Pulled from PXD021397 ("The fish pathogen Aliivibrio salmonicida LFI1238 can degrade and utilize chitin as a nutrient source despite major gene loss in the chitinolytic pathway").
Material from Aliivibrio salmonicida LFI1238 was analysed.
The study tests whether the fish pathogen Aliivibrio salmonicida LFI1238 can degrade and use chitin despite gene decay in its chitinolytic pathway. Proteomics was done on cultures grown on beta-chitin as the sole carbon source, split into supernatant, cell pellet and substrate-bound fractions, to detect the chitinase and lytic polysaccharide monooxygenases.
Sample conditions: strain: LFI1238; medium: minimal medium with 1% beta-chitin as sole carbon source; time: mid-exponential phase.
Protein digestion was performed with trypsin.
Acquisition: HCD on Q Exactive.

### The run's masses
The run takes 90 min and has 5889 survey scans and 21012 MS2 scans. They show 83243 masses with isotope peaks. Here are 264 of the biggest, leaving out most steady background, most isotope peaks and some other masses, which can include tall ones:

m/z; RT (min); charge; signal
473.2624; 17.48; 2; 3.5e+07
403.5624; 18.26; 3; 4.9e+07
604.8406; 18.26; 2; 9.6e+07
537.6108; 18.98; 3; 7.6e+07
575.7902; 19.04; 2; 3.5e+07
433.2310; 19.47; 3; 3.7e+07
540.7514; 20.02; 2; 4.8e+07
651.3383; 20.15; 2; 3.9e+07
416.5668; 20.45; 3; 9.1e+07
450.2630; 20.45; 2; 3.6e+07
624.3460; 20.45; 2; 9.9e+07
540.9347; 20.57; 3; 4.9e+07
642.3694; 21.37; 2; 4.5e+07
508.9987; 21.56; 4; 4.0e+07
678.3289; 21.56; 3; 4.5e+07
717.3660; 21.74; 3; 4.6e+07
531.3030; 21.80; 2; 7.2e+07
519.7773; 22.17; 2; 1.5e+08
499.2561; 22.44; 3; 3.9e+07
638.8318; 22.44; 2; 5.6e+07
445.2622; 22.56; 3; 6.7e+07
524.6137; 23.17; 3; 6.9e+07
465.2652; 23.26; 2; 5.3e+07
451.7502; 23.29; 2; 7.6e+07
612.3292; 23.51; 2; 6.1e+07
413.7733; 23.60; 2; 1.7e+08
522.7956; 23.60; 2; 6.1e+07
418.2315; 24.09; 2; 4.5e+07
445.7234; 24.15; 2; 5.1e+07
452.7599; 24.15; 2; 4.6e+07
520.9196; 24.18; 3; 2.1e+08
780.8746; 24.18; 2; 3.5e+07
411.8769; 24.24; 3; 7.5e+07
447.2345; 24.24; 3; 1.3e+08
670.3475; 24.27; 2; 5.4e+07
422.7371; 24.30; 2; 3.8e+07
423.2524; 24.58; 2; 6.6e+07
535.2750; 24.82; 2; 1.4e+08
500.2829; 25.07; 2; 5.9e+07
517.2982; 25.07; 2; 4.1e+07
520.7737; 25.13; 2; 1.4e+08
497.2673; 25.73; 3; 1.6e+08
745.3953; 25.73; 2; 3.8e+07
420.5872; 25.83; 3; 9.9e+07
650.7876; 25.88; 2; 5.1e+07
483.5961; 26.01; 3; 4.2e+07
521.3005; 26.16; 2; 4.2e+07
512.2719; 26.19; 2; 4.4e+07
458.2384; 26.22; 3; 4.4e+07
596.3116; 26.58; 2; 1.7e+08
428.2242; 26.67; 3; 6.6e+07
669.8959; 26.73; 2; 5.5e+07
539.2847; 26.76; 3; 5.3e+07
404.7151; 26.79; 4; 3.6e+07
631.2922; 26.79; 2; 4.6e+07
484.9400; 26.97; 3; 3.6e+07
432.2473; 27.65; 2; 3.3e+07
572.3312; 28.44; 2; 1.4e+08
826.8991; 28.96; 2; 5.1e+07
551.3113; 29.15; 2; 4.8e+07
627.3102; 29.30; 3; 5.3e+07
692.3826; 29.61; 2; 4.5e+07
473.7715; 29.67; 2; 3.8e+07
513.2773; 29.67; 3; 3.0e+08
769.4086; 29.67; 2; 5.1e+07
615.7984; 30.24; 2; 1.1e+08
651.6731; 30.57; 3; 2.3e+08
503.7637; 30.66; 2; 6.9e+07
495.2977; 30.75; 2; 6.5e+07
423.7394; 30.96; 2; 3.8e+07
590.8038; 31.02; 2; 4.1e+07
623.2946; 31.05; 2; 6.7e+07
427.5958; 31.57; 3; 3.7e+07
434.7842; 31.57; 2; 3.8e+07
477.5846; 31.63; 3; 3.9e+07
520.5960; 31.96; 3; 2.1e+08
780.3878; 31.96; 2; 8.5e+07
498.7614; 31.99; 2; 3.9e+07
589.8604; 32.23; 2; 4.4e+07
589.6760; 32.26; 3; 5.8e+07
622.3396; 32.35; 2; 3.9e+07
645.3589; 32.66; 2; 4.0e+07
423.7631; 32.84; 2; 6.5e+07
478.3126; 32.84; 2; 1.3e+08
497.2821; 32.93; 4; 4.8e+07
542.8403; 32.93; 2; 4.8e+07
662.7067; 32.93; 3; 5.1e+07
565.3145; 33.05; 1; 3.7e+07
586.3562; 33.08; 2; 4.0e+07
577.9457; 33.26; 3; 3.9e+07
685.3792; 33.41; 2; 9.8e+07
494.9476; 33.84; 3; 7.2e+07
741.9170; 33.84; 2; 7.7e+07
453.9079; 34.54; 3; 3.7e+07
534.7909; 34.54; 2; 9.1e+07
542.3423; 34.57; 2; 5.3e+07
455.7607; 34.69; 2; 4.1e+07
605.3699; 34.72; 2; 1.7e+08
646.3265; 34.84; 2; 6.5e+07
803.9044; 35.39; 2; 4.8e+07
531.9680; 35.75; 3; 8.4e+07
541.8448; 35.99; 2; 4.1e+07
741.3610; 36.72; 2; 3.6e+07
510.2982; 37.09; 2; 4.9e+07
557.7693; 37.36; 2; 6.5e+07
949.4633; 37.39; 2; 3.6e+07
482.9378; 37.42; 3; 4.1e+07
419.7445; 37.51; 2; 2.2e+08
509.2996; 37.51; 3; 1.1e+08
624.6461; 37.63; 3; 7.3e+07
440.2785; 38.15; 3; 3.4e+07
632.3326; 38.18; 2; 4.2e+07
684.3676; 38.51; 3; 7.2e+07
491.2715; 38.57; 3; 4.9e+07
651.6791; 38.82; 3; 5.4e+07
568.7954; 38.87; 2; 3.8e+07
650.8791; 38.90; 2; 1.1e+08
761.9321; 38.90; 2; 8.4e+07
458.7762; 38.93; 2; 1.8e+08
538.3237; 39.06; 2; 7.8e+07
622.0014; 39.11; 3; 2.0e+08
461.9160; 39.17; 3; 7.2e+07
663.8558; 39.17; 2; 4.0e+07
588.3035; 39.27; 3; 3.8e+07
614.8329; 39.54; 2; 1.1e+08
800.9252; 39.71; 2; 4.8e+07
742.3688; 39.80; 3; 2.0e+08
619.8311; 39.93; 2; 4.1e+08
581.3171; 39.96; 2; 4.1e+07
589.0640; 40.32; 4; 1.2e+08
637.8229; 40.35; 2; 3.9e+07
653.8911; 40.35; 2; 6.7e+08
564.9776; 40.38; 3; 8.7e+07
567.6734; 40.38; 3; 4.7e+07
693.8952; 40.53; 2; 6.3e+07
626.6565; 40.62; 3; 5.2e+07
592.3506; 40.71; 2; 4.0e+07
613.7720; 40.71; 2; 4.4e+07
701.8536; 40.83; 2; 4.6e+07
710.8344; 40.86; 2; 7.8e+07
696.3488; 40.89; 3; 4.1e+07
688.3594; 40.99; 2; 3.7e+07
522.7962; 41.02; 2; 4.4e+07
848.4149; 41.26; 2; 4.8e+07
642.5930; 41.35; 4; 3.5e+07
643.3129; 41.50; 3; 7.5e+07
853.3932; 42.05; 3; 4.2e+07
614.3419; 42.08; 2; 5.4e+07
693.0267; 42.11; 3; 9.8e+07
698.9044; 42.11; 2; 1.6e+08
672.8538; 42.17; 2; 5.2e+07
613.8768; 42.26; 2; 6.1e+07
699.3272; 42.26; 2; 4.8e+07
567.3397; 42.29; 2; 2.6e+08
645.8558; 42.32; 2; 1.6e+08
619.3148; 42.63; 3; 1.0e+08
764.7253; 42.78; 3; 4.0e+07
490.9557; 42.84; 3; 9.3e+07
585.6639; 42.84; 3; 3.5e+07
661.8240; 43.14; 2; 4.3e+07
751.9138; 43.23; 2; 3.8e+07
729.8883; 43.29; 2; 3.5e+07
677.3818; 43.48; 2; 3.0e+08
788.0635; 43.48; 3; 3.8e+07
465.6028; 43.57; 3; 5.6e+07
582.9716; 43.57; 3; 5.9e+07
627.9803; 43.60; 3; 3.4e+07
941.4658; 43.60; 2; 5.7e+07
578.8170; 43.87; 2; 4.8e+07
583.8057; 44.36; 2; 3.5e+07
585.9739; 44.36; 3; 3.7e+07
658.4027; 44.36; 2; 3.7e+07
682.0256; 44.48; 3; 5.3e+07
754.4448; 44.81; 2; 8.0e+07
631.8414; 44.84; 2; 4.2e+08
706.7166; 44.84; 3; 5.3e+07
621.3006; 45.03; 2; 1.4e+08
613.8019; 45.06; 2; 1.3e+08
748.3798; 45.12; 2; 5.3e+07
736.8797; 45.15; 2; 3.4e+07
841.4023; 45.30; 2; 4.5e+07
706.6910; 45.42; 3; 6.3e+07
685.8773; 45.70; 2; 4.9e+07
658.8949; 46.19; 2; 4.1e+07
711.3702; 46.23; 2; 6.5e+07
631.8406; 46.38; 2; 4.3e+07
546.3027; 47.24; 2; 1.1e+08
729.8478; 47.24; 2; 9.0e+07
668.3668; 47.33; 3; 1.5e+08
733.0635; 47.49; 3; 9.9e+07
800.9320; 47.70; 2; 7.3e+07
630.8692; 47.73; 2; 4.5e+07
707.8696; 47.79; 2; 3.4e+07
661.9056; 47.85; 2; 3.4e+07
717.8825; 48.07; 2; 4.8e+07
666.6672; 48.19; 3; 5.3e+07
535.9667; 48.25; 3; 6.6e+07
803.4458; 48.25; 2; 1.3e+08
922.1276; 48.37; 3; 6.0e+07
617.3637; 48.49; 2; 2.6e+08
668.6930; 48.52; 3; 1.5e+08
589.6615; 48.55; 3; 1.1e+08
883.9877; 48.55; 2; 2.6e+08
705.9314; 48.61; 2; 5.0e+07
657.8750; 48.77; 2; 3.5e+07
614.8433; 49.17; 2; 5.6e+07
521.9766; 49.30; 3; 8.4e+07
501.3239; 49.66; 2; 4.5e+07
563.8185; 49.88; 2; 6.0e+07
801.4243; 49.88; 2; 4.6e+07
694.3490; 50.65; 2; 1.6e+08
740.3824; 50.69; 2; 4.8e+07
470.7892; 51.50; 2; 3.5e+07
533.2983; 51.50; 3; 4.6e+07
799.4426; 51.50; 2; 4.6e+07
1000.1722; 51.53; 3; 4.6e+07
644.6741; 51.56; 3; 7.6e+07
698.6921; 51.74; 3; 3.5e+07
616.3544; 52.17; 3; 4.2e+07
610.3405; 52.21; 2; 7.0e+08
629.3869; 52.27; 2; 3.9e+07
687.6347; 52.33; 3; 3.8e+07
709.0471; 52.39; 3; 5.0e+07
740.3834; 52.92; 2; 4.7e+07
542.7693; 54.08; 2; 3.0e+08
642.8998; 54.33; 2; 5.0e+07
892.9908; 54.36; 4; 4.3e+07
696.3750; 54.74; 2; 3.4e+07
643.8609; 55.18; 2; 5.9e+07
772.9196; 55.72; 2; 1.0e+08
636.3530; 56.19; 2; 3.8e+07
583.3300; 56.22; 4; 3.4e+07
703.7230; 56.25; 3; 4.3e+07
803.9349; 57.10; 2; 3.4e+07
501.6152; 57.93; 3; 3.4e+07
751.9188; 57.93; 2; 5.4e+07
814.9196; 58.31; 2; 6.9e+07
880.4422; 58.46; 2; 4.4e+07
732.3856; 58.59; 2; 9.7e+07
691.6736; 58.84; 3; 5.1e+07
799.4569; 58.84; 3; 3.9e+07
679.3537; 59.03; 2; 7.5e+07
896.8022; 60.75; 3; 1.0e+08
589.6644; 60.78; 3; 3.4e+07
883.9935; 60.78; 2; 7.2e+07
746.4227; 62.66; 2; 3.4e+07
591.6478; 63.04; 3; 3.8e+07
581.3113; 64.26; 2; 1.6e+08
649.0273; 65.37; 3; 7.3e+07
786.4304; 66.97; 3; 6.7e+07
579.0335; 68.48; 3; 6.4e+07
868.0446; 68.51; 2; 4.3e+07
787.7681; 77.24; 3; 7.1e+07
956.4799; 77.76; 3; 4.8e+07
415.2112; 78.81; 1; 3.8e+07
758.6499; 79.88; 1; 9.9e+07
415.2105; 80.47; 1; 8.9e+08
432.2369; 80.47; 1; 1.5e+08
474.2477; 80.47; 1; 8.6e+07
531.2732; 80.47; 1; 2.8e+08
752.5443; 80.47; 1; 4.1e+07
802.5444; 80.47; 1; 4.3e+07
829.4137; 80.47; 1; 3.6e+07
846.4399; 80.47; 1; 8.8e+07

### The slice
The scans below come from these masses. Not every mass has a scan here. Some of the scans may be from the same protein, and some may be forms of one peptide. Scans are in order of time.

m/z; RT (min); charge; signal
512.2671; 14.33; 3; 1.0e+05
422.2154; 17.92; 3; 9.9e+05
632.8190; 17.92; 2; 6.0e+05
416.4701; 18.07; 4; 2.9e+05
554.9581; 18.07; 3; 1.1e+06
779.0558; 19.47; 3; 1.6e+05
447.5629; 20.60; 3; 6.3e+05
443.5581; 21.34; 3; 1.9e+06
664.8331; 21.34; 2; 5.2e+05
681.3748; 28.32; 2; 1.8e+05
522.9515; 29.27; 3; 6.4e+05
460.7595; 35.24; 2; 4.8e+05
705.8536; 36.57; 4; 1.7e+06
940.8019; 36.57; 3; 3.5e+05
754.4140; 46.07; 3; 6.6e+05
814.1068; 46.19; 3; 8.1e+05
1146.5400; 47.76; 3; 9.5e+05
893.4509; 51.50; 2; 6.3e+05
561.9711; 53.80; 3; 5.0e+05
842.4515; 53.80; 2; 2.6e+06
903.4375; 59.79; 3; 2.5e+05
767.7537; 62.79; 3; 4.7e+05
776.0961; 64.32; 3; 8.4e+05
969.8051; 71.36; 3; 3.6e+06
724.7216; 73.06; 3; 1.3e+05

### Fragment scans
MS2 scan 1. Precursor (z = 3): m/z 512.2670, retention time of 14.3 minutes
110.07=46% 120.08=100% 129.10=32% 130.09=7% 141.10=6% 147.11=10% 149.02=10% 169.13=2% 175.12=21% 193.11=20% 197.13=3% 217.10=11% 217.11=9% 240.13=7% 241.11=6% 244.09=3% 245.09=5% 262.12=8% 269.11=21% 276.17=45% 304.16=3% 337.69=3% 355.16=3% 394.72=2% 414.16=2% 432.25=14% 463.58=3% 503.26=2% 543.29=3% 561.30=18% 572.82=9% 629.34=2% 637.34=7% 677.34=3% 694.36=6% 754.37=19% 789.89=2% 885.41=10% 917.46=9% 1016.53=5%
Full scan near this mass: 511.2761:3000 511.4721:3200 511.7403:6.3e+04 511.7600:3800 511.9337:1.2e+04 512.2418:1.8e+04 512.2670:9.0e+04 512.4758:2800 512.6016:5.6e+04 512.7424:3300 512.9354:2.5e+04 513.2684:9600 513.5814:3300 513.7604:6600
Likeliest peptide: FNEKVENIEKER, 99%
Protein: tRNA uridine 5-carboxymethylaminomethyl modification enzyme MnmG (mnmG, B6EHU8)
Fragment matches: 120.08 F immonium | 175.12 y1 | 244.09 int NE | 245.09 b2-NH3 | 262.12 b2 | 304.16 y2 | 337.69 y5(2+) | 394.72 y6(2+) | 432.25 y3 | 543.29 y4-H2O | 561.30 y4 | 572.82 y9(2+) | 637.34 y10(2+) | 694.36 y11(2+) | 917.46 y7 | 1016.53 y8

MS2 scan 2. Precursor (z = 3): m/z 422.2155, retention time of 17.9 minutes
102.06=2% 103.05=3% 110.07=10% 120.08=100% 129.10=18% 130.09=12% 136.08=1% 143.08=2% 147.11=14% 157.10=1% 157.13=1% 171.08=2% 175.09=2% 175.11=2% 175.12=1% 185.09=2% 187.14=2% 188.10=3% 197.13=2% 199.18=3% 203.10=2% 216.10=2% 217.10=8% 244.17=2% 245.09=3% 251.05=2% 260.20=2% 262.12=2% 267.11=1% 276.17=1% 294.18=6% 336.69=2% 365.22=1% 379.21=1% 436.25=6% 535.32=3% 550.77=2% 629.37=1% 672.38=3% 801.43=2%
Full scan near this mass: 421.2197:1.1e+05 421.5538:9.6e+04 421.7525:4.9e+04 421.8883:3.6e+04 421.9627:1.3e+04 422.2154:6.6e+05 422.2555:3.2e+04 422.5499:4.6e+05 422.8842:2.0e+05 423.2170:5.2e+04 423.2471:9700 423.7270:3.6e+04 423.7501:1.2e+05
Likeliest peptide: FNTTEHVAAFK, 99%
Protein: UPF0319 protein VSAL_I2129 (VSAL_I2129, B6EI75)
Fragment matches: 102.06 E immonium | 110.07 H immonium | 120.08 F immonium | 129.10 y1-H2O | 130.09 y1-NH3 | 143.08 int AA | 147.11 y1 | 175.11 int TT-CO | 185.09 int TT-H2O | 188.10 int NT-CO | 203.10 int TT | 216.10 int NT | 245.09 b2-NH3 | 262.12 b2 | 267.11 int EH | 276.17 y2-H2O | 294.18 y2 | 336.69 y6(2+) | 365.22 y3 | 379.21 int HVAA | 436.25 y4 | 535.32 y5 | 550.77 y10-NH3(2+) | 672.38 y6 | 801.43 y7

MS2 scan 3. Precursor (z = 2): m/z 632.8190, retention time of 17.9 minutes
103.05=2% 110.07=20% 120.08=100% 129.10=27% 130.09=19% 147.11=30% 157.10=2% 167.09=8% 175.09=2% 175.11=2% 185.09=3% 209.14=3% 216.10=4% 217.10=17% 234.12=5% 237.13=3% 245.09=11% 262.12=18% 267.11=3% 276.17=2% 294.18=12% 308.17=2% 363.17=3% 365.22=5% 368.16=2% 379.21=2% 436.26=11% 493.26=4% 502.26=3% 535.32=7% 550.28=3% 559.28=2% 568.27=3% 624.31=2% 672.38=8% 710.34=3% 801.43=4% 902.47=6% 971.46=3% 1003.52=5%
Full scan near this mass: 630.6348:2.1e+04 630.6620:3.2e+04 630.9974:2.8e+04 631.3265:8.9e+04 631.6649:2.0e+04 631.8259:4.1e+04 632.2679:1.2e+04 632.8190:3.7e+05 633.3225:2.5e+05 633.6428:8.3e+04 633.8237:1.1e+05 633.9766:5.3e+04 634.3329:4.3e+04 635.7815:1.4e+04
Same neutral mass as scan 2, at another charge and at about the same time. Recurring here: that scan's b2, y1, y2, y3, y4, y5, y6 and y7.
Likeliest peptide: FNTTEHVAAFK, 99%
Protein: UPF0319 protein VSAL_I2129 (VSAL_I2129, B6EI75)
Fragment matches: 110.07 H immonium | 120.08 F immonium | 129.10 y1-H2O | 130.09 y1-NH3 | 147.11 y1 | 209.14 int HV-CO | 216.10 int NT | 234.12 a2 | 237.13 int HV | 245.09 b2-NH3 | 262.12 b2 | 267.11 int EH | 276.17 y2-H2O | 294.18 y2 | 308.17 int HVA | 363.17 b3 | 365.22 y3 | 368.16 int TEH | 379.21 int HVAA | 436.26 y4 | 493.26 y9-H2O(2+) | 502.26 y9(2+) | 535.32 y5 | 550.28 y10-H2O(2+) | 559.28 y10(2+) | 624.31 precursor-NH3(2+) | 672.38 y6 | 801.43 y7 | 902.47 y8 | 971.46 b9 | 1003.52 y9

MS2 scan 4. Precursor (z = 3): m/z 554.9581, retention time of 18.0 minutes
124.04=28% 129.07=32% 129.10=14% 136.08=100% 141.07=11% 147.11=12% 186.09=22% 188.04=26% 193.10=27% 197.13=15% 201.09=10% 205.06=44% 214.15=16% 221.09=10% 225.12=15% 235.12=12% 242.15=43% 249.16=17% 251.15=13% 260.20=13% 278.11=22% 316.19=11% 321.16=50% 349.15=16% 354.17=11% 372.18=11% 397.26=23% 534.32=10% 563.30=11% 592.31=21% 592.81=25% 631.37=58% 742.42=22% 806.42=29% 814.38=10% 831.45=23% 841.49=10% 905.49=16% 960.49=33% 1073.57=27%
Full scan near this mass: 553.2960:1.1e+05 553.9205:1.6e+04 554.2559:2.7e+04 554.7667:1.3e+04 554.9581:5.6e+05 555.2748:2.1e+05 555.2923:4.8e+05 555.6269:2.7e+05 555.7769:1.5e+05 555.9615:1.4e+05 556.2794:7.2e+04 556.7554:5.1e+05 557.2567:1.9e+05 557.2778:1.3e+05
Likeliest peptide: AGGYIQIEAEPHHIK, 99%
Protein: Na(+)-translocating NADH-quinone reductase subunit F (nqrF, B6EIC8)
Fragment matches: 129.07 b2 | 129.10 y1-H2O | 136.08 Y immonium | 147.11 y1 | 186.09 b3 | 193.10 int GY-CO | 201.09 int EA | 214.15 int IQ-CO | 221.09 int GY | 235.12 int PH | 242.15 int IQ | 251.15 int HI | 260.20 y2 | 278.11 int GGY | 316.19 y5(2+) | 321.16 a4 | 349.15 b4 | 372.18 int PHH | 397.26 y3 | 534.32 y4 | 592.31 y10-H2O(2+) | 592.81 y10-NH3(2+) | 631.37 y5 | 831.45 y7 | 960.49 y8 | 1073.57 y9

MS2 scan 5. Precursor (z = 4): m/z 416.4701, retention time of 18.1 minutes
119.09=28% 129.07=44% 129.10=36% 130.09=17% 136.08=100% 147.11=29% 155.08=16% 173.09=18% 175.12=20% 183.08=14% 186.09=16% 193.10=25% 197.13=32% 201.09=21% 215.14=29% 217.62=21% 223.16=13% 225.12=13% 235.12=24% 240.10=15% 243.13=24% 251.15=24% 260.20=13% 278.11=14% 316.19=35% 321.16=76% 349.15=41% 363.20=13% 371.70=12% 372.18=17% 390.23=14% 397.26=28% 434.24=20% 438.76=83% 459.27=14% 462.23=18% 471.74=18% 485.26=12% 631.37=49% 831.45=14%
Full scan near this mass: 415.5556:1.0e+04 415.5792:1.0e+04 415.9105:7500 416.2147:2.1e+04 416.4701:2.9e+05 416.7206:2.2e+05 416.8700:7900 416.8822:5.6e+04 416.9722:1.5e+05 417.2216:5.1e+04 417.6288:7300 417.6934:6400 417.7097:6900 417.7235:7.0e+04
Same neutral mass as scan 4, in a different charge state and at about the same time. Recurring here: that scan's b3, b4, y1, y2, y3, y5, y5(2+) and y7.
Likeliest peptide: AGGYIQIEAEPHHIK, 99%
Protein: Na(+)-translocating NADH-quinone reductase subunit F (nqrF, B6EIC8)
Fragment matches: 129.07 b2 | 129.10 y1-H2O | 130.09 y1-NH3 | 136.08 Y immonium | 147.11 y1 | 173.09 int EA-CO | 183.08 int EA-H2O | 186.09 b3 | 201.09 int EA | 215.14 int IE-CO | 223.16 int HI-CO | 225.12 int IE-H2O | 235.12 int PH | 243.13 int IE | 251.15 int HI | 260.20 y2 | 278.11 int GGY | 316.19 y5(2+) | 321.16 a4 | 349.15 b4 | 371.70 y6-H2O(2+) | 372.18 int PHH | 397.26 y3 | 434.24 a5 | 462.23 b5 | 471.74 y8-H2O(2+) | 485.26 int PHHI | 631.37 y5 | 831.45 y7

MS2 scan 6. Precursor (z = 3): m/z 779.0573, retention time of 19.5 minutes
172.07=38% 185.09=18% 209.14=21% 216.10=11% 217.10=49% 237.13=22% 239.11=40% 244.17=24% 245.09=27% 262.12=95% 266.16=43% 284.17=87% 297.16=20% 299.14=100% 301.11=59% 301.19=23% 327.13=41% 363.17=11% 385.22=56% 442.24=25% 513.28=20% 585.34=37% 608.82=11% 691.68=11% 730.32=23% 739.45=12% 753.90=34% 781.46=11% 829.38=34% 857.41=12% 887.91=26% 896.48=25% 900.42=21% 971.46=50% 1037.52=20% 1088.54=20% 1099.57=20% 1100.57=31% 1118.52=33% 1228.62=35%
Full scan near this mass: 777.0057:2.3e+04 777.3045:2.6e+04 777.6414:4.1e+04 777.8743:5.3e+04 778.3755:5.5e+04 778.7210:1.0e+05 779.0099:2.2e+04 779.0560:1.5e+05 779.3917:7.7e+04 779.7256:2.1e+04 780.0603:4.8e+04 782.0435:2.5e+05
Likeliest peptide: FNTTEHVAAFKQDM[Oxidation]ITVTHK as its M+1 isotope, 99%
Protein: UPF0319 protein VSAL_I2129 (VSAL_I2129, B6EI75)
Fragment matches: 209.14 int HV-CO | 216.10 int NT | 237.13 int HV | 239.11 int TH | 245.09 b2-NH3 | 262.12 b2 | 266.16 y2-H2O | 284.17 y2 | 363.17 b3 | 385.22 y3 | 585.34 y5 | 608.82 y10(2+) | 691.68 y18(3+) | 730.32 b6 | 781.46 y7-CH4SO | 829.38 b7 | 896.48 y8-CH4SO | 900.42 b8 | 971.46 b9 | 1088.54 y9 | 1118.52 b10 | 1228.62 b11-H2O

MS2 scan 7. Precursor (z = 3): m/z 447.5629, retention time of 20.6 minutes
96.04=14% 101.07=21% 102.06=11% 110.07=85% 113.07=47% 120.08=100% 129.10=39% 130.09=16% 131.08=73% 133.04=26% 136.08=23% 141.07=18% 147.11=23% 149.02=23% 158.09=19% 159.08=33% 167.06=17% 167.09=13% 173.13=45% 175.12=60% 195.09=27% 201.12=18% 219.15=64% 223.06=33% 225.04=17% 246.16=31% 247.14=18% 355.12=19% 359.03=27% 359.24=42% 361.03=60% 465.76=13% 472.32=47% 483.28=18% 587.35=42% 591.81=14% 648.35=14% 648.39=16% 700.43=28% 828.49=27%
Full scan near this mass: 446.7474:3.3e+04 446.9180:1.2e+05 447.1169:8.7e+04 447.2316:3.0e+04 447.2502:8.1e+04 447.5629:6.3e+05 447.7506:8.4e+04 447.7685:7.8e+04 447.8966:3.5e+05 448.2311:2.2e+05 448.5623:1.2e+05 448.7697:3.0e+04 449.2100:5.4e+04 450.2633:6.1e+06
Likeliest peptide: GTC[Carbamidomethyl]GHQLDILAR, 99%
Protein: Metallopeptidase (VSAL_I2990, B6EGV8)
Fragment matches: 101.07 Q immonium | 110.07 H immonium | 131.08 a2 | 133.04 C(cam) immonium | 141.07 b2-H2O | 158.09 y1-NH3 | 159.08 b2 | 167.09 int GH-CO | 175.12 y1 | 195.09 int GH | 246.16 y2 | 355.12 int C[Carbamidomethyl]GH | 359.24 y3 | 472.32 y4 | 483.28 y8(2+) | 587.35 y5 | 591.81 y10(2+) | 700.43 y6 | 828.49 y7

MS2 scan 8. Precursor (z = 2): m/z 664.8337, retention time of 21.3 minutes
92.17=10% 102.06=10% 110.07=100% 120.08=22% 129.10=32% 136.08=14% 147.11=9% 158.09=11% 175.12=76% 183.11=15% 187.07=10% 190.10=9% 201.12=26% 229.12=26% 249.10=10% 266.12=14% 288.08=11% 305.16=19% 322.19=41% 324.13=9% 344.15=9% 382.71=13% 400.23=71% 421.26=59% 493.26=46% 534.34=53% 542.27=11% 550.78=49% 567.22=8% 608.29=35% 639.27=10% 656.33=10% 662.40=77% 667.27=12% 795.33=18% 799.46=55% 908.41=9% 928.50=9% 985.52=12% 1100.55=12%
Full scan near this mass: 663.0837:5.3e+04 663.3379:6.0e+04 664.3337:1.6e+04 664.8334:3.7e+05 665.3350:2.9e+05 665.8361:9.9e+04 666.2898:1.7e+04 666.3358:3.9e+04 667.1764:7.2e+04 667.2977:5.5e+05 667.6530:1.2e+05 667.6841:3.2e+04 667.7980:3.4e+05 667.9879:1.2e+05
Likeliest peptide: LDDGEHQIVFR, 99%
Protein: UPF0319 protein VSAL_I2129 (VSAL_I2129, B6EI75)
Fragment matches: 102.06 E immonium | 110.07 H immonium | 120.08 F immonium | 158.09 y1-NH3 | 175.12 y1 | 187.07 int GE | 201.12 a2 | 229.12 b2 | 266.12 int HQ | 288.08 int DDG | 305.16 y2-NH3 | 322.19 y2 | 324.13 int GEH | 344.15 b3 | 400.23 y6(2+) | 421.26 y3 | 493.26 y8(2+) | 534.34 y4 | 542.27 y9-NH3(2+) | 550.78 y9(2+) | 608.29 y10(2+) | 639.27 a6 | 662.40 y5 | 667.27 b6 | 795.33 b7 | 799.46 y6 | 908.41 b8 | 928.50 y7 | 985.52 y8 | 1100.55 y9

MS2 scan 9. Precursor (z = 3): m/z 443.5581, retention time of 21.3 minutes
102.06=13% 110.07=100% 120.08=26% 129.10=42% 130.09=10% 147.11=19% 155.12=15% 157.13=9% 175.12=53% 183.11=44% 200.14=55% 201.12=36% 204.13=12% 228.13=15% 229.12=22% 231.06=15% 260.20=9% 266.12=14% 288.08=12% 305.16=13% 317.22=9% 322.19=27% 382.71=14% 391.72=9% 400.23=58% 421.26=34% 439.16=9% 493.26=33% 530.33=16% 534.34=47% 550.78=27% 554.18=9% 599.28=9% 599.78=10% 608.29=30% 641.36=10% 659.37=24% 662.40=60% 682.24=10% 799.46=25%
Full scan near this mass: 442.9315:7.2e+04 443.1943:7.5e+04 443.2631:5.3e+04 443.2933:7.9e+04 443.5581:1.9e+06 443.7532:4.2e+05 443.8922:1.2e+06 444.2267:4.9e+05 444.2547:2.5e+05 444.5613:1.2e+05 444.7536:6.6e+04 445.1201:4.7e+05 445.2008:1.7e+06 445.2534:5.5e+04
The same neutral mass as scan 8, at another charge and at about the same time. Recurring here: scan 8's y3, y4, y5, y6, y6(2+), y8(2+), y9(2+) and y10(2+).
Likeliest peptide: LDDGEHQIVFR, 99%
Protein: UPF0319 protein VSAL_I2129 (VSAL_I2129, B6EI75)
Fragment matches: 102.06 E immonium | 110.07 H immonium | 120.08 F immonium | 175.12 y1 | 201.12 a2 | 229.12 b2 | 231.06 int DD | 266.12 int HQ | 288.08 int DDG | 305.16 y2-NH3 | 322.19 y2 | 391.72 y6-NH3(2+) | 400.23 y6(2+) | 421.26 y3 | 439.16 int DGEH | 493.26 y8(2+) | 534.34 y4 | 550.78 y9(2+) | 599.28 y10-H2O(2+) | 599.78 y10-NH3(2+) | 608.29 y10(2+) | 662.40 y5 | 799.46 y6

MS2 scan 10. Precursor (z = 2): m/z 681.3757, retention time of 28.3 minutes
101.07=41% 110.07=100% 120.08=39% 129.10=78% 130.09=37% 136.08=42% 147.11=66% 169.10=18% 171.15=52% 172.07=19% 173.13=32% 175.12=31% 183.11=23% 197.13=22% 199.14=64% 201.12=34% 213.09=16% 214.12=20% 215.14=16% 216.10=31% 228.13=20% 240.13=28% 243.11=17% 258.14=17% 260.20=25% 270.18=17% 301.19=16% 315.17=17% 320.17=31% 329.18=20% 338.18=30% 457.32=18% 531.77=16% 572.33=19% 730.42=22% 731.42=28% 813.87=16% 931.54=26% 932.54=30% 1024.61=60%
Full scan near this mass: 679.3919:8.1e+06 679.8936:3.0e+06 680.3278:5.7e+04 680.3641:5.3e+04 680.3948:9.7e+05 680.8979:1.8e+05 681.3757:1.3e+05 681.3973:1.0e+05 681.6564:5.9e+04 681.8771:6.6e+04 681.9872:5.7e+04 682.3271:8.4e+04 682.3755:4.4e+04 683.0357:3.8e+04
Likeliest peptide: VNQAVQELGYIK, 90%
Protein: Maltose regulon regulatory protein MalI (malI, B6ELY3)
Fragment matches: 101.07 Q immonium | 129.10 y1-H2O | 130.09 y1-NH3 | 136.08 Y immonium | 147.11 y1 | 214.12 b2 | 260.20 y2 | 931.54 y8-H2O | 932.54 y8-H2O M+1

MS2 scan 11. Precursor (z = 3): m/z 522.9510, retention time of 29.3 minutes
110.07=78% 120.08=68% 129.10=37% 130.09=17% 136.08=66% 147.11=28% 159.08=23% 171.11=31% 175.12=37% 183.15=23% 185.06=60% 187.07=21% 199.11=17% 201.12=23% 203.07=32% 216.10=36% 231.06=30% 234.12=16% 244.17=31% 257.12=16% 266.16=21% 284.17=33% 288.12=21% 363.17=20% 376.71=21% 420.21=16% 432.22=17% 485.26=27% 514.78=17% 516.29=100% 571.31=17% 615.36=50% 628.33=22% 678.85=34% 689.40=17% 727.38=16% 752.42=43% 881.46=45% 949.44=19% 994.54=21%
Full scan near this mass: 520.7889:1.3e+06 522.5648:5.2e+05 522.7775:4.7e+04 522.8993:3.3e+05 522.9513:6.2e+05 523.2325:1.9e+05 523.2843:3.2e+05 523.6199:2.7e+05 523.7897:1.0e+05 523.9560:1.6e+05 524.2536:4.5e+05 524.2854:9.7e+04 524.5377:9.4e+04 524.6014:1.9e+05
Likeliest peptide: LPTNFIEHVGQGVR, 99%
Protein: Metallopeptidase (VSAL_I2990, B6EGV8)
Fragment matches: 110.07 H immonium | 120.08 F immonium | 171.11 int PT-CO | 175.12 y1 | 183.15 a2 | 199.11 int PT | 216.10 int TN | 363.17 int TNF | 376.71 y7(2+) | 432.22 y8-H2O(2+) | 485.26 y13(3+) | 516.29 y5 | 571.31 y10(2+) | 615.36 y6 | 628.33 y11(2+) | 678.85 y12(2+) | 727.38 y13(2+) | 752.42 y7 | 881.46 y8 | 994.54 y9

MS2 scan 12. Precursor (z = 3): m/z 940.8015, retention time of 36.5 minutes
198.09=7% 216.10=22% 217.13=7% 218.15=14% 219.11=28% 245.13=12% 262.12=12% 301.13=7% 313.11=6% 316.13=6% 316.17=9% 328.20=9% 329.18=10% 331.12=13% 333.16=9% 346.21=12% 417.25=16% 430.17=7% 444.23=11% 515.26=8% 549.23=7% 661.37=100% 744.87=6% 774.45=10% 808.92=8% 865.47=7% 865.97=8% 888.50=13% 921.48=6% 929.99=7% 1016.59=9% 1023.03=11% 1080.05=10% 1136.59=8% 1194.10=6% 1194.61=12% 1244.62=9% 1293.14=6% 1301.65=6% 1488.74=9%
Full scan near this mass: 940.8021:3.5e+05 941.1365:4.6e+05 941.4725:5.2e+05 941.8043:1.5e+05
Likeliest peptide: AFNTDLNWELKDQNDKNIPFAQAK, 99%
Protein: UPF0319 protein VSAL_I2129 (VSAL_I2129, B6EI75)
Fragment matches: 198.09 int NT-H2O | 216.10 int NT | 217.13 int PF-CO | 218.15 y2 | 219.11 b2 | 245.13 int PF | 262.12 int FN | 301.13 int NW | 313.11 int NTD-H2O | 316.13 b3-NH3 | 316.17 int PFA | 328.20 y3-H2O | 329.18 y3-NH3 | 331.12 int NTD | 333.16 b3 | 346.21 y3 | 417.25 y4 | 430.17 int NWE | 515.26 int PFAQA | 549.23 b5 | 661.37 y6 | 744.87 y13(2+) | 774.45 y7 | 808.92 y14(2+) | 865.47 y15(2+) | 865.97 y15(2+) M+1 | 888.50 y8 | 921.48 y16-NH3(2+) | 929.99 y16(2+) | 1016.59 y9 | 1023.03 y17(2+) | 1080.05 y18(2+) | 1136.59 y19(2+) | 1194.10 y20(2+) | 1194.61 y20(2+) M+1 | 1244.62 y21(2+) | 1301.65 y22(2+) | 1488.74 y13

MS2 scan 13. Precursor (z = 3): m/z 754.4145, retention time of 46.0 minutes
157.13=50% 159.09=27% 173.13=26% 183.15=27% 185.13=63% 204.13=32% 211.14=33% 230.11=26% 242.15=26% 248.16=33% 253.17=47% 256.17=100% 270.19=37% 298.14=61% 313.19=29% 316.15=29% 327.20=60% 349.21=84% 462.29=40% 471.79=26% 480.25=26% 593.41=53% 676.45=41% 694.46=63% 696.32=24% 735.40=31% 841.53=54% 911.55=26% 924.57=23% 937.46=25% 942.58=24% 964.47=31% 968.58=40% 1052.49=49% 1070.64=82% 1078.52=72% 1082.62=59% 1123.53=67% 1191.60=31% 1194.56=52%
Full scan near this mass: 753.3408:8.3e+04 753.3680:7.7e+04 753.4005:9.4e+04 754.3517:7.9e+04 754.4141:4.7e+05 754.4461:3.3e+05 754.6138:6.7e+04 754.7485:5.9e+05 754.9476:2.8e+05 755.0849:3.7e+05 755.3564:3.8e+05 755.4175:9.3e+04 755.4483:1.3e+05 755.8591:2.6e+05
Likeliest peptide: IRPLLTFTQINNDSWITTK, 99%
Protein: Lipoprotein (VSAL_I2657, B6ELI8)
Fragment matches: 159.09 W immonium | 183.15 int PL-CO | 211.14 int PL | 230.11 int TQ | 242.15 int QI | 248.16 y2 | 253.17 b2-NH3 | 270.19 b2 | 349.21 y3 | 462.29 y4 | 471.79 b8(2+) | 593.41 b5 | 676.45 b6-H2O | 694.46 b6 | 735.40 y6 | 841.53 b7 | 924.57 b8-H2O | 942.58 b8 | 964.47 y8 | 1070.64 b9 | 1078.52 y9 | 1191.60 y10
Probable second peptide in the scan: AIAAVNGPIAEALIGK/2 at m/z 754.45, with 185.13 b2 | 204.13 y2 | 256.17 b3 | 327.20 b4 | 911.55 y9 | 968.58 y10 | 1082.62 y11

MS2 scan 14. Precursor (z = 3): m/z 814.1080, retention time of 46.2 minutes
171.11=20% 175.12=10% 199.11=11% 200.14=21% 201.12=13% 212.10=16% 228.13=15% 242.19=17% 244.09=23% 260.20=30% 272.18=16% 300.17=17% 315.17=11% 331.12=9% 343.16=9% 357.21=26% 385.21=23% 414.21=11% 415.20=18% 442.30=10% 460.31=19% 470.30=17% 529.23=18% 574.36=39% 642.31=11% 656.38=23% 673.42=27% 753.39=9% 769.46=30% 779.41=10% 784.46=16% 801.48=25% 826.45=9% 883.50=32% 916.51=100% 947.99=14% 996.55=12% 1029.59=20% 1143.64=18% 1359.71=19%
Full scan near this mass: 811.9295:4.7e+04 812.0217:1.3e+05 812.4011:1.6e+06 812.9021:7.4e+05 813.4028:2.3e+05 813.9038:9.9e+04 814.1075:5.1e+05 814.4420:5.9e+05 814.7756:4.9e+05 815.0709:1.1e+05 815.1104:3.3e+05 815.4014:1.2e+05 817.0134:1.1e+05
Likeliest peptide: LKDIWINPTSENIDQVNSILK, 99%
Protein: tRNA uridine 5-carboxymethylaminomethyl modification enzyme MnmG (mnmG, B6EHU8)
Fragment matches: 171.11 int PT-CO | 199.11 int PT | 200.14 int IN-CO | 201.12 int SI | 212.10 int NP | 228.13 int IN | 242.19 b2 | 244.09 int EN | 260.20 y2 | 272.18 int IW-CO | 300.17 int IW | 315.17 int NSI | 331.12 int SEN | 343.16 int NID | 357.21 b3 | 414.21 int WIN | 415.20 int DIW | 442.30 y4-H2O | 460.31 y4 | 470.30 b4 | 529.23 int PTSEN | 574.36 y5 | 642.31 int PTSENI | 656.38 b5 | 673.42 y6 | 769.46 b6 | 779.41 y14(2+) | 784.46 y7-NH3 | 801.48 y7 | 883.50 b7 | 916.51 y8 | 1029.59 y9 | 1143.64 y10 | 1359.71 y12

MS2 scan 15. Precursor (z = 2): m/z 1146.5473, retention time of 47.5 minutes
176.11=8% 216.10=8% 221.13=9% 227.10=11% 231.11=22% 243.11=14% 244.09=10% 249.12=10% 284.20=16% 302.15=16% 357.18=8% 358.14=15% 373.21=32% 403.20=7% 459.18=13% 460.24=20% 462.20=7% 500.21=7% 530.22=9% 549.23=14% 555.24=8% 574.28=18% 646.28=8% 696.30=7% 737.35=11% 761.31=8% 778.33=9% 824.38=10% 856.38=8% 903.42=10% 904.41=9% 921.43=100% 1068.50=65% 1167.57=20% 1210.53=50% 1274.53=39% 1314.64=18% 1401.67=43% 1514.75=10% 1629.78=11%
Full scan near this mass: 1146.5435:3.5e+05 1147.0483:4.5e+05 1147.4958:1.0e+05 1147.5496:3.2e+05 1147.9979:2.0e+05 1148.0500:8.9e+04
Likeliest peptide: FTATNQDISFVFPSYNSPEK, 99%
Protein: UPF0319 protein VSAL_I2129 (VSAL_I2129, B6EI75)
Fragment matches: 216.10 int TN | 221.13 a2 | 227.10 int PE | 231.11 b2-H2O | 243.11 int NQ | 244.09 int QD | 249.12 b2 | 302.15 b3-H2O | 357.18 int QDI | 358.14 int NQD | 373.21 y3 | 403.20 b4-H2O | 459.18 int TNQD | 460.24 y4 | 462.20 int PSYN | 549.23 int PSYNS | 574.28 y5 | 646.28 b6-NH3 | 737.35 y6 | 761.31 b7-NH3 | 778.33 b7 | 824.38 y7 | 903.42 y8-H2O | 904.41 y8-NH3 | 921.43 y8 | 1068.50 y9 | 1167.57 y10 | 1314.64 y11 | 1401.67 y12 | 1514.75 y13 | 1629.78 y14

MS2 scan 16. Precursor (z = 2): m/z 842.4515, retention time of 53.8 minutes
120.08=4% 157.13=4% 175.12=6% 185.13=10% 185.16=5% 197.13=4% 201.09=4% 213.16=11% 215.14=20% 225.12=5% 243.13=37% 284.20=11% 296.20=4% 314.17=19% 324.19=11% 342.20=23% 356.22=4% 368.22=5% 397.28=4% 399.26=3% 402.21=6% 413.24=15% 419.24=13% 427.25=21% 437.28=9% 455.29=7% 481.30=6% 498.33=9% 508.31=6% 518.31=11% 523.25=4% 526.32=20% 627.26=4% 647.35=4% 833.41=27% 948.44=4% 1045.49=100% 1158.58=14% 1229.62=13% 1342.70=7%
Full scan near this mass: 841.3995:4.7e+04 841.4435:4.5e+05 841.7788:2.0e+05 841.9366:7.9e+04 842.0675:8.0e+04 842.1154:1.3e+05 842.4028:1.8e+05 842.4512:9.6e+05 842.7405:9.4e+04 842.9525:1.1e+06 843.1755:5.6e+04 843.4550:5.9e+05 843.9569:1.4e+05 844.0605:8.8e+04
Likeliest peptide: ELVLAIPDGEEVPFR, 99%
Protein: Na(+)-translocating NADH-quinone reductase subunit F (nqrF, B6EIC8)
Fragment matches: 120.08 F immonium | 157.13 int LA-CO | 175.12 y1 | 185.13 int LA | 185.16 int LV-CO | 197.13 int VP | 213.16 int LV | 215.14 a2 | 225.12 b2-H2O | 243.13 b2 | 284.20 int VLA | 324.19 b3-H2O | 342.20 b3 | 397.28 int LVLA | 402.21 y3-NH3 | 419.24 y3 | 437.28 b4-H2O | 455.29 b4 | 498.33 a5 | 508.31 b5-H2O | 518.31 y4 | 523.25 y9(2+) | 526.32 b5 | 627.26 int PDGEEV | 647.35 y5 | 833.41 y7 | 948.44 y8 | 1045.49 y9 | 1158.58 y10 | 1229.62 y11 | 1342.70 y12

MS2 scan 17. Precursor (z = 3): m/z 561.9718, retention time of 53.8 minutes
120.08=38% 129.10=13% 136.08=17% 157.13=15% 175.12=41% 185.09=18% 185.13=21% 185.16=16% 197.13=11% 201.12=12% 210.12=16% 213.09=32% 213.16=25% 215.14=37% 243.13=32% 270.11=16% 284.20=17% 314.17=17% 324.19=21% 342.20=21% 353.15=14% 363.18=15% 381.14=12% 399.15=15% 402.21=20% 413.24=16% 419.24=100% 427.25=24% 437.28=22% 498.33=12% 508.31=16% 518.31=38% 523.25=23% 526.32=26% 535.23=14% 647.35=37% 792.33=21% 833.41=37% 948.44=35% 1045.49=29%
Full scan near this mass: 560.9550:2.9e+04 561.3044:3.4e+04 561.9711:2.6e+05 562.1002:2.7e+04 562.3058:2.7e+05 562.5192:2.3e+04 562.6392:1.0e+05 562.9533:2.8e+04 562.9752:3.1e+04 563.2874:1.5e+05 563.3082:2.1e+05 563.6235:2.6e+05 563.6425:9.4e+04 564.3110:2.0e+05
Same neutral mass as scan 16, in a different charge state and at about the same time. Shared peaks include scan 16's y1, y3, y4, y5, y7, y8, y9 and y9(2+).
Likeliest peptide: ELVLAIPDGEEVPFR, 99%
Protein: Na(+)-translocating NADH-quinone reductase subunit F (nqrF, B6EIC8)
Fragment matches: 120.08 F immonium | 157.13 int LA-CO | 175.12 y1 | 185.09 int PD-CO | 185.13 int LA | 185.16 int LV-CO | 197.13 int VP | 210.12 y3(2+) | 213.09 int PD | 213.16 int LV | 215.14 a2 | 243.13 b2 | 270.11 int PDG | 284.20 int VLA | 324.19 b3-H2O | 342.20 b3 | 399.15 int PDGE | 402.21 y3-NH3 | 419.24 y3 | 437.28 b4-H2O | 498.33 a5 | 508.31 b5-H2O | 518.31 y4 | 523.25 y9(2+) | 526.32 b5 | 647.35 y5 | 833.41 y7 | 948.44 y8 | 1045.49 y9

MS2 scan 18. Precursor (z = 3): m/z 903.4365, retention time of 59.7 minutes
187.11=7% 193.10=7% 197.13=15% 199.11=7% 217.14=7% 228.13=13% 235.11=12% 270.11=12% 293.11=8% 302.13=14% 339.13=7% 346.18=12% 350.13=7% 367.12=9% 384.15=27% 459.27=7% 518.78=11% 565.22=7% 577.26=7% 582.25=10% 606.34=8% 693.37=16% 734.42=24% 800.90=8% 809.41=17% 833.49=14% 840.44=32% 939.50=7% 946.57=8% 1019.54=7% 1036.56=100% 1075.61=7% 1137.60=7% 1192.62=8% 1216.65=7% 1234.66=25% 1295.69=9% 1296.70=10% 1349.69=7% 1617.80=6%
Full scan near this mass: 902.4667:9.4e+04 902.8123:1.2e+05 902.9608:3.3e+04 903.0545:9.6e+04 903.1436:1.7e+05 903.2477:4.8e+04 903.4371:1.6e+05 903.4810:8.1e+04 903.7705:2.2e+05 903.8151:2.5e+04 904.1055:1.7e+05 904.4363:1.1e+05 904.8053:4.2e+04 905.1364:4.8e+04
Likeliest peptide: SVDFSNLEAQPGDNPTPVFSFLGNR, 99%
Protein: tRNA uridine 5-carboxymethylaminomethyl modification enzyme MnmG (mnmG, B6EHU8)
Fragment matches: 187.11 b2 | 197.13 int PV | 199.11 int PT | 228.13 int NL | 235.11 int FS | 270.11 int PGD | 302.13 b3 | 346.18 y3 | 350.13 int DFS | 384.15 int PGDN | 459.27 y4 | 518.78 y9(2+) | 582.25 int PGDNPT | 606.34 y5 | 693.37 y6 | 800.90 y15-NH3(2+) | 809.41 y15(2+) | 840.44 y7 | 939.50 y8 | 1019.54 y9-NH3 | 1036.56 y9 | 1137.60 y10 | 1216.65 y11-H2O | 1234.66 y11 | 1617.80 y15

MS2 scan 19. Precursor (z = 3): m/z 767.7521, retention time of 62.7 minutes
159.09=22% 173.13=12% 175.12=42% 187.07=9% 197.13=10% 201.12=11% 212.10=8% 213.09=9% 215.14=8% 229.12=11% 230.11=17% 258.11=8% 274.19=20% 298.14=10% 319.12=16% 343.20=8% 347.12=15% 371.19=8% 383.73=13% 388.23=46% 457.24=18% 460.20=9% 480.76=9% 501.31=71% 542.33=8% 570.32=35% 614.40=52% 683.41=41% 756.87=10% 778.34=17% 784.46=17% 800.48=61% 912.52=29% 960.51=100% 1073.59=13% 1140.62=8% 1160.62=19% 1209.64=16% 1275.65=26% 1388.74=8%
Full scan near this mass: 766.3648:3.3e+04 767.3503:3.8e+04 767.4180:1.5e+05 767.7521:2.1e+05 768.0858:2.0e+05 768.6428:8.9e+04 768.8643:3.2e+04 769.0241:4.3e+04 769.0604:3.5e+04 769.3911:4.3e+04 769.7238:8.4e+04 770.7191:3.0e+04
Likeliest peptide: KADAALLTQLDSIC[Carbamidomethyl]WLLNVR as its M+1 isotope, 99%
Protein: Metallopeptidase (VSAL_I2990, B6EGV8)
Fragment matches: 159.09 W immonium | 173.13 int SI-CO | 175.12 y1 | 187.07 int AD | 197.13 int LT-H2O | 201.12 int SI | 212.10 int TQ-H2O | 215.14 int LT | 229.12 int LD | 230.11 int TQ | 258.11 int ADA | 274.19 y2 | 298.14 b3-NH3 | 319.12 int C[Carbamidomethyl]W-CO | 343.20 int LTQ | 347.12 int C[Carbamidomethyl]W | 383.73 b8-H2O(2+) | 388.23 y3 | 457.24 b5 | 460.20 int IC[Carbamidomethyl]W | 480.76 y7(2+) | 501.31 y4 | 542.33 a6 | 570.32 b6 | 614.40 y5 | 683.41 b7 | 784.46 b8 | 800.48 y6 | 912.52 b9 | 960.51 y7 | 1073.59 y8 | 1140.62 b11 | 1160.62 y9 | 1209.64 b12-H2O | 1275.65 y10 | 1388.74 y11

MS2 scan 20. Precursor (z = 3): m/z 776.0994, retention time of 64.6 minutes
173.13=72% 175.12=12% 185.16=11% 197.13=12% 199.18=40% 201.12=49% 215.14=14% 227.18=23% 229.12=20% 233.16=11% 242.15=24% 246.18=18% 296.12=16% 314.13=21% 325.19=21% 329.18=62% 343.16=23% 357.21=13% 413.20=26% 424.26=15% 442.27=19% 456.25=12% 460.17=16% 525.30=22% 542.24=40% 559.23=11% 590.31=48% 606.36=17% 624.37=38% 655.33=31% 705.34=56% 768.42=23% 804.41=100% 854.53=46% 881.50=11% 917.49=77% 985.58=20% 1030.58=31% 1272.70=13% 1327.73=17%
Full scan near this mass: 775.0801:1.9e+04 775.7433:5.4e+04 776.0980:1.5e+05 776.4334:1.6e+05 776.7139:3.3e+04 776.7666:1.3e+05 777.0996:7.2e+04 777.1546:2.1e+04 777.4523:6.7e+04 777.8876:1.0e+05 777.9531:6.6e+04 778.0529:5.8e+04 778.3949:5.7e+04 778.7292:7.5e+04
Likeliest peptide: SIQLTVPSEVELLLVDSQEVK, 99%
Protein: UPF0319 protein VSAL_I2129 (VSAL_I2129, B6EI75)
Fragment matches: 173.13 a2 | 197.13 int VP | 199.18 int LL-CO | 201.12 b2 | 215.14 int LT | 227.18 int LL | 229.12 int EV | 242.15 int IQ | 246.18 y2 | 296.12 int PSE-H2O | 314.13 int PSE | 329.18 b3 | 357.21 y3-H2O | 413.20 int VPSE | 424.26 b4-H2O | 442.27 b4 | 460.17 int DSQE | 525.30 b5-H2O | 542.24 int PSEVE | 590.31 y5 | 624.37 b6-H2O | 655.33 int PSEVEL | 705.34 y6 | 804.41 y7 | 917.49 y8 | 1030.58 y9 | 1272.70 y11

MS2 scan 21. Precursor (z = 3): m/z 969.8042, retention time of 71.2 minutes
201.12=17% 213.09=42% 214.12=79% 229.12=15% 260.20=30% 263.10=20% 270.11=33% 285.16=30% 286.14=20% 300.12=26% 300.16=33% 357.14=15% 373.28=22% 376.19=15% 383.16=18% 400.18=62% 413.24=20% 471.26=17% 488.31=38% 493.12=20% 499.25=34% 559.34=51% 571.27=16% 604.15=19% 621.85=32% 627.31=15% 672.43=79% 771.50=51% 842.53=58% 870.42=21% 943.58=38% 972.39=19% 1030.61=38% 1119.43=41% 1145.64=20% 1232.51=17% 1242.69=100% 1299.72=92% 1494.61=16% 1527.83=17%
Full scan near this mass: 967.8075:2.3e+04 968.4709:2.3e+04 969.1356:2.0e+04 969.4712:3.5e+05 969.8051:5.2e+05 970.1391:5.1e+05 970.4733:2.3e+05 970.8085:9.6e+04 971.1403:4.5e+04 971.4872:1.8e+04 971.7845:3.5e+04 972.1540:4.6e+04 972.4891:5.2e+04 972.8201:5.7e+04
Likeliest peptide: none found
A peptide near this m/z would explain some peaks: NVADVQDDDM[Oxidation]IFDLGPDSTAVLADIIK/3 at m/z 969.47, with 214.12 b2 | 260.20 y2 | 285.16 b3 | 373.28 y3 | 400.18 b4 | 488.31 y4 | 499.25 b5 | 559.34 y5 | 627.31 b6 | 672.43 y6 | 771.50 y7 | 842.53 y8 | 943.58 y9 | 972.39 b9 | 1030.61 y10 | 1119.43 b10 | 1145.64 y11 | 1232.51 b11 | 1242.69 y12 | 1299.72 y13 | 1494.61 b13 | 1527.83 y15

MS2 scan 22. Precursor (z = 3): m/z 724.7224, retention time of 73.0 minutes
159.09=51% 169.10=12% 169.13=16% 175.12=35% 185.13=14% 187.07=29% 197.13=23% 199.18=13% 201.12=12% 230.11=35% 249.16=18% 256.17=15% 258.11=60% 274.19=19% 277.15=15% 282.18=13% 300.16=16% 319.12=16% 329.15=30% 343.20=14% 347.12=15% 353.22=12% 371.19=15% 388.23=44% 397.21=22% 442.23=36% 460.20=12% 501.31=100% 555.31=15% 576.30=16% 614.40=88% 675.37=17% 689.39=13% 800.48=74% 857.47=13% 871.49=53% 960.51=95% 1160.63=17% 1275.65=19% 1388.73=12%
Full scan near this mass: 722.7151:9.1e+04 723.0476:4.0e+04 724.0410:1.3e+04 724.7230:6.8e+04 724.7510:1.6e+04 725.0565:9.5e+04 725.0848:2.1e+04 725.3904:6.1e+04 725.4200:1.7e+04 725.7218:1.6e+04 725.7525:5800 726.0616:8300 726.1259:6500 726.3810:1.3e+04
Likeliest peptide: ADAALLTQLDSIC[Carbamidomethyl]WLLNVR, 99%
Protein: Metallopeptidase (VSAL_I2990, B6EGV8)
Fragment matches: 159.09 W immonium | 175.12 y1 | 185.13 int AL | 187.07 b2 | 201.12 int SI | 230.11 a3 | 256.17 int AAL | 258.11 b3 | 274.19 y2 | 319.12 int C[Carbamidomethyl]W-CO | 329.15 b4 | 343.20 int LTQ | 347.12 int C[Carbamidomethyl]W | 371.19 int DAAL | 388.23 y3 | 442.23 b5 | 460.20 int IC[Carbamidomethyl]W | 501.31 y4 | 555.31 b6 | 614.40 y5 | 800.48 y6 | 960.51 y7 | 1160.63 y9 | 1275.65 y10 | 1388.73 y11
Probable second peptide in the scan: LYELGIPAIALFPVVSQDVK/3 at m/z 724.75, with 277.15 b2 | 576.30 b5 | 675.37 y6 | 689.39 b6 | 857.47 b8 | 871.49 y8

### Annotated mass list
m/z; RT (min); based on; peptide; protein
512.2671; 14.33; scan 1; FNEKVENIEKER; mnmG
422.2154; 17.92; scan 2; FNTTEHVAAFK; VSAL_I2129
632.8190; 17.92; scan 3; FNTTEHVAAFK; VSAL_I2129
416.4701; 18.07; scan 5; AGGYIQIEAEPHHIK; nqrF
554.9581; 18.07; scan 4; AGGYIQIEAEPHHIK; nqrF
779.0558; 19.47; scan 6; FNTTEHVAAFKQDM[Oxidation]ITVTHK as its M+1 isotope; VSAL_I2129
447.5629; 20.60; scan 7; GTC[Carbamidomethyl]GHQLDILAR; Metallopeptidase (B6EGV8)
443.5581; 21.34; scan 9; LDDGEHQIVFR; VSAL_I2129
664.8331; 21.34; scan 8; LDDGEHQIVFR; VSAL_I2129
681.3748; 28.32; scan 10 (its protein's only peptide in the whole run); VNQAVQELGYIK; malI (rests on one peptide)
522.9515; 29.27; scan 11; LPTNFIEHVGQGVR; Metallopeptidase (B6EGV8)
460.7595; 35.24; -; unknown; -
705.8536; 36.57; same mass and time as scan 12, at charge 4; AFNTDLNWELKDQNDKNIPFAQAK; VSAL_I2129
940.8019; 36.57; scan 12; AFNTDLNWELKDQNDKNIPFAQAK; VSAL_I2129
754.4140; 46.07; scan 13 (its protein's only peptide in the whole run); IRPLLTFTQINNDSWITTK; Lipoprotein (B6ELI8) (rests on one peptide)
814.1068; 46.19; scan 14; LKDIWINPTSENIDQVNSILK; mnmG
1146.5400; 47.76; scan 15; FTATNQDISFVFPSYNSPEK; VSAL_I2129
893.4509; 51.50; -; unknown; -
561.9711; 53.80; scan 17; ELVLAIPDGEEVPFR; nqrF
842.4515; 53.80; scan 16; ELVLAIPDGEEVPFR; nqrF
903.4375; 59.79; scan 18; SVDFSNLEAQPGDNPTPVFSFLGNR; mnmG
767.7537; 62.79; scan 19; KADAALLTQLDSIC[Carbamidomethyl]WLLNVR as its M+1 isotope; Metallopeptidase (B6EGV8)
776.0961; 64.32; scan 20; SIQLTVPSEVELLLVDSQEVK; VSAL_I2129
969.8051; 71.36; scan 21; unknown; -
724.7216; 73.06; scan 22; ADAALLTQLDSIC[Carbamidomethyl]WLLNVR; Metallopeptidase (B6EGV8)

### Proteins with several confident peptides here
- Scans 1, 14 and 18: 3 peptides of tRNA uridine 5-carboxymethylaminomethyl modification enzyme MnmG (mnmG, B6EHU8). These scans cover residues 209-233, 466-477 and 480-500 of its 629 residues.
- Scans 2, 3, 6, 8, 9, 12, 15 and 20: 6 peptides of UPF0319 protein VSAL_I2129 (VSAL_I2129, B6EI75). These scans cover residues 22-42, 56-66, 89-108, 111-134 and 153-172 of its 208 residues.
- Scans 4, 5, 16 and 17: 2 peptides of Na(+)-translocating NADH-quinone reductase subunit F (nqrF, B6EIC8). These scans cover residues 149-178 of its 408 residues.
- Scans 7, 11, 19 and 22: 4 peptides of Metallopeptidase (VSAL_I2990, B6EGV8). These scans cover residues 184-203, 234-247 and 444-455 of its 597 residues.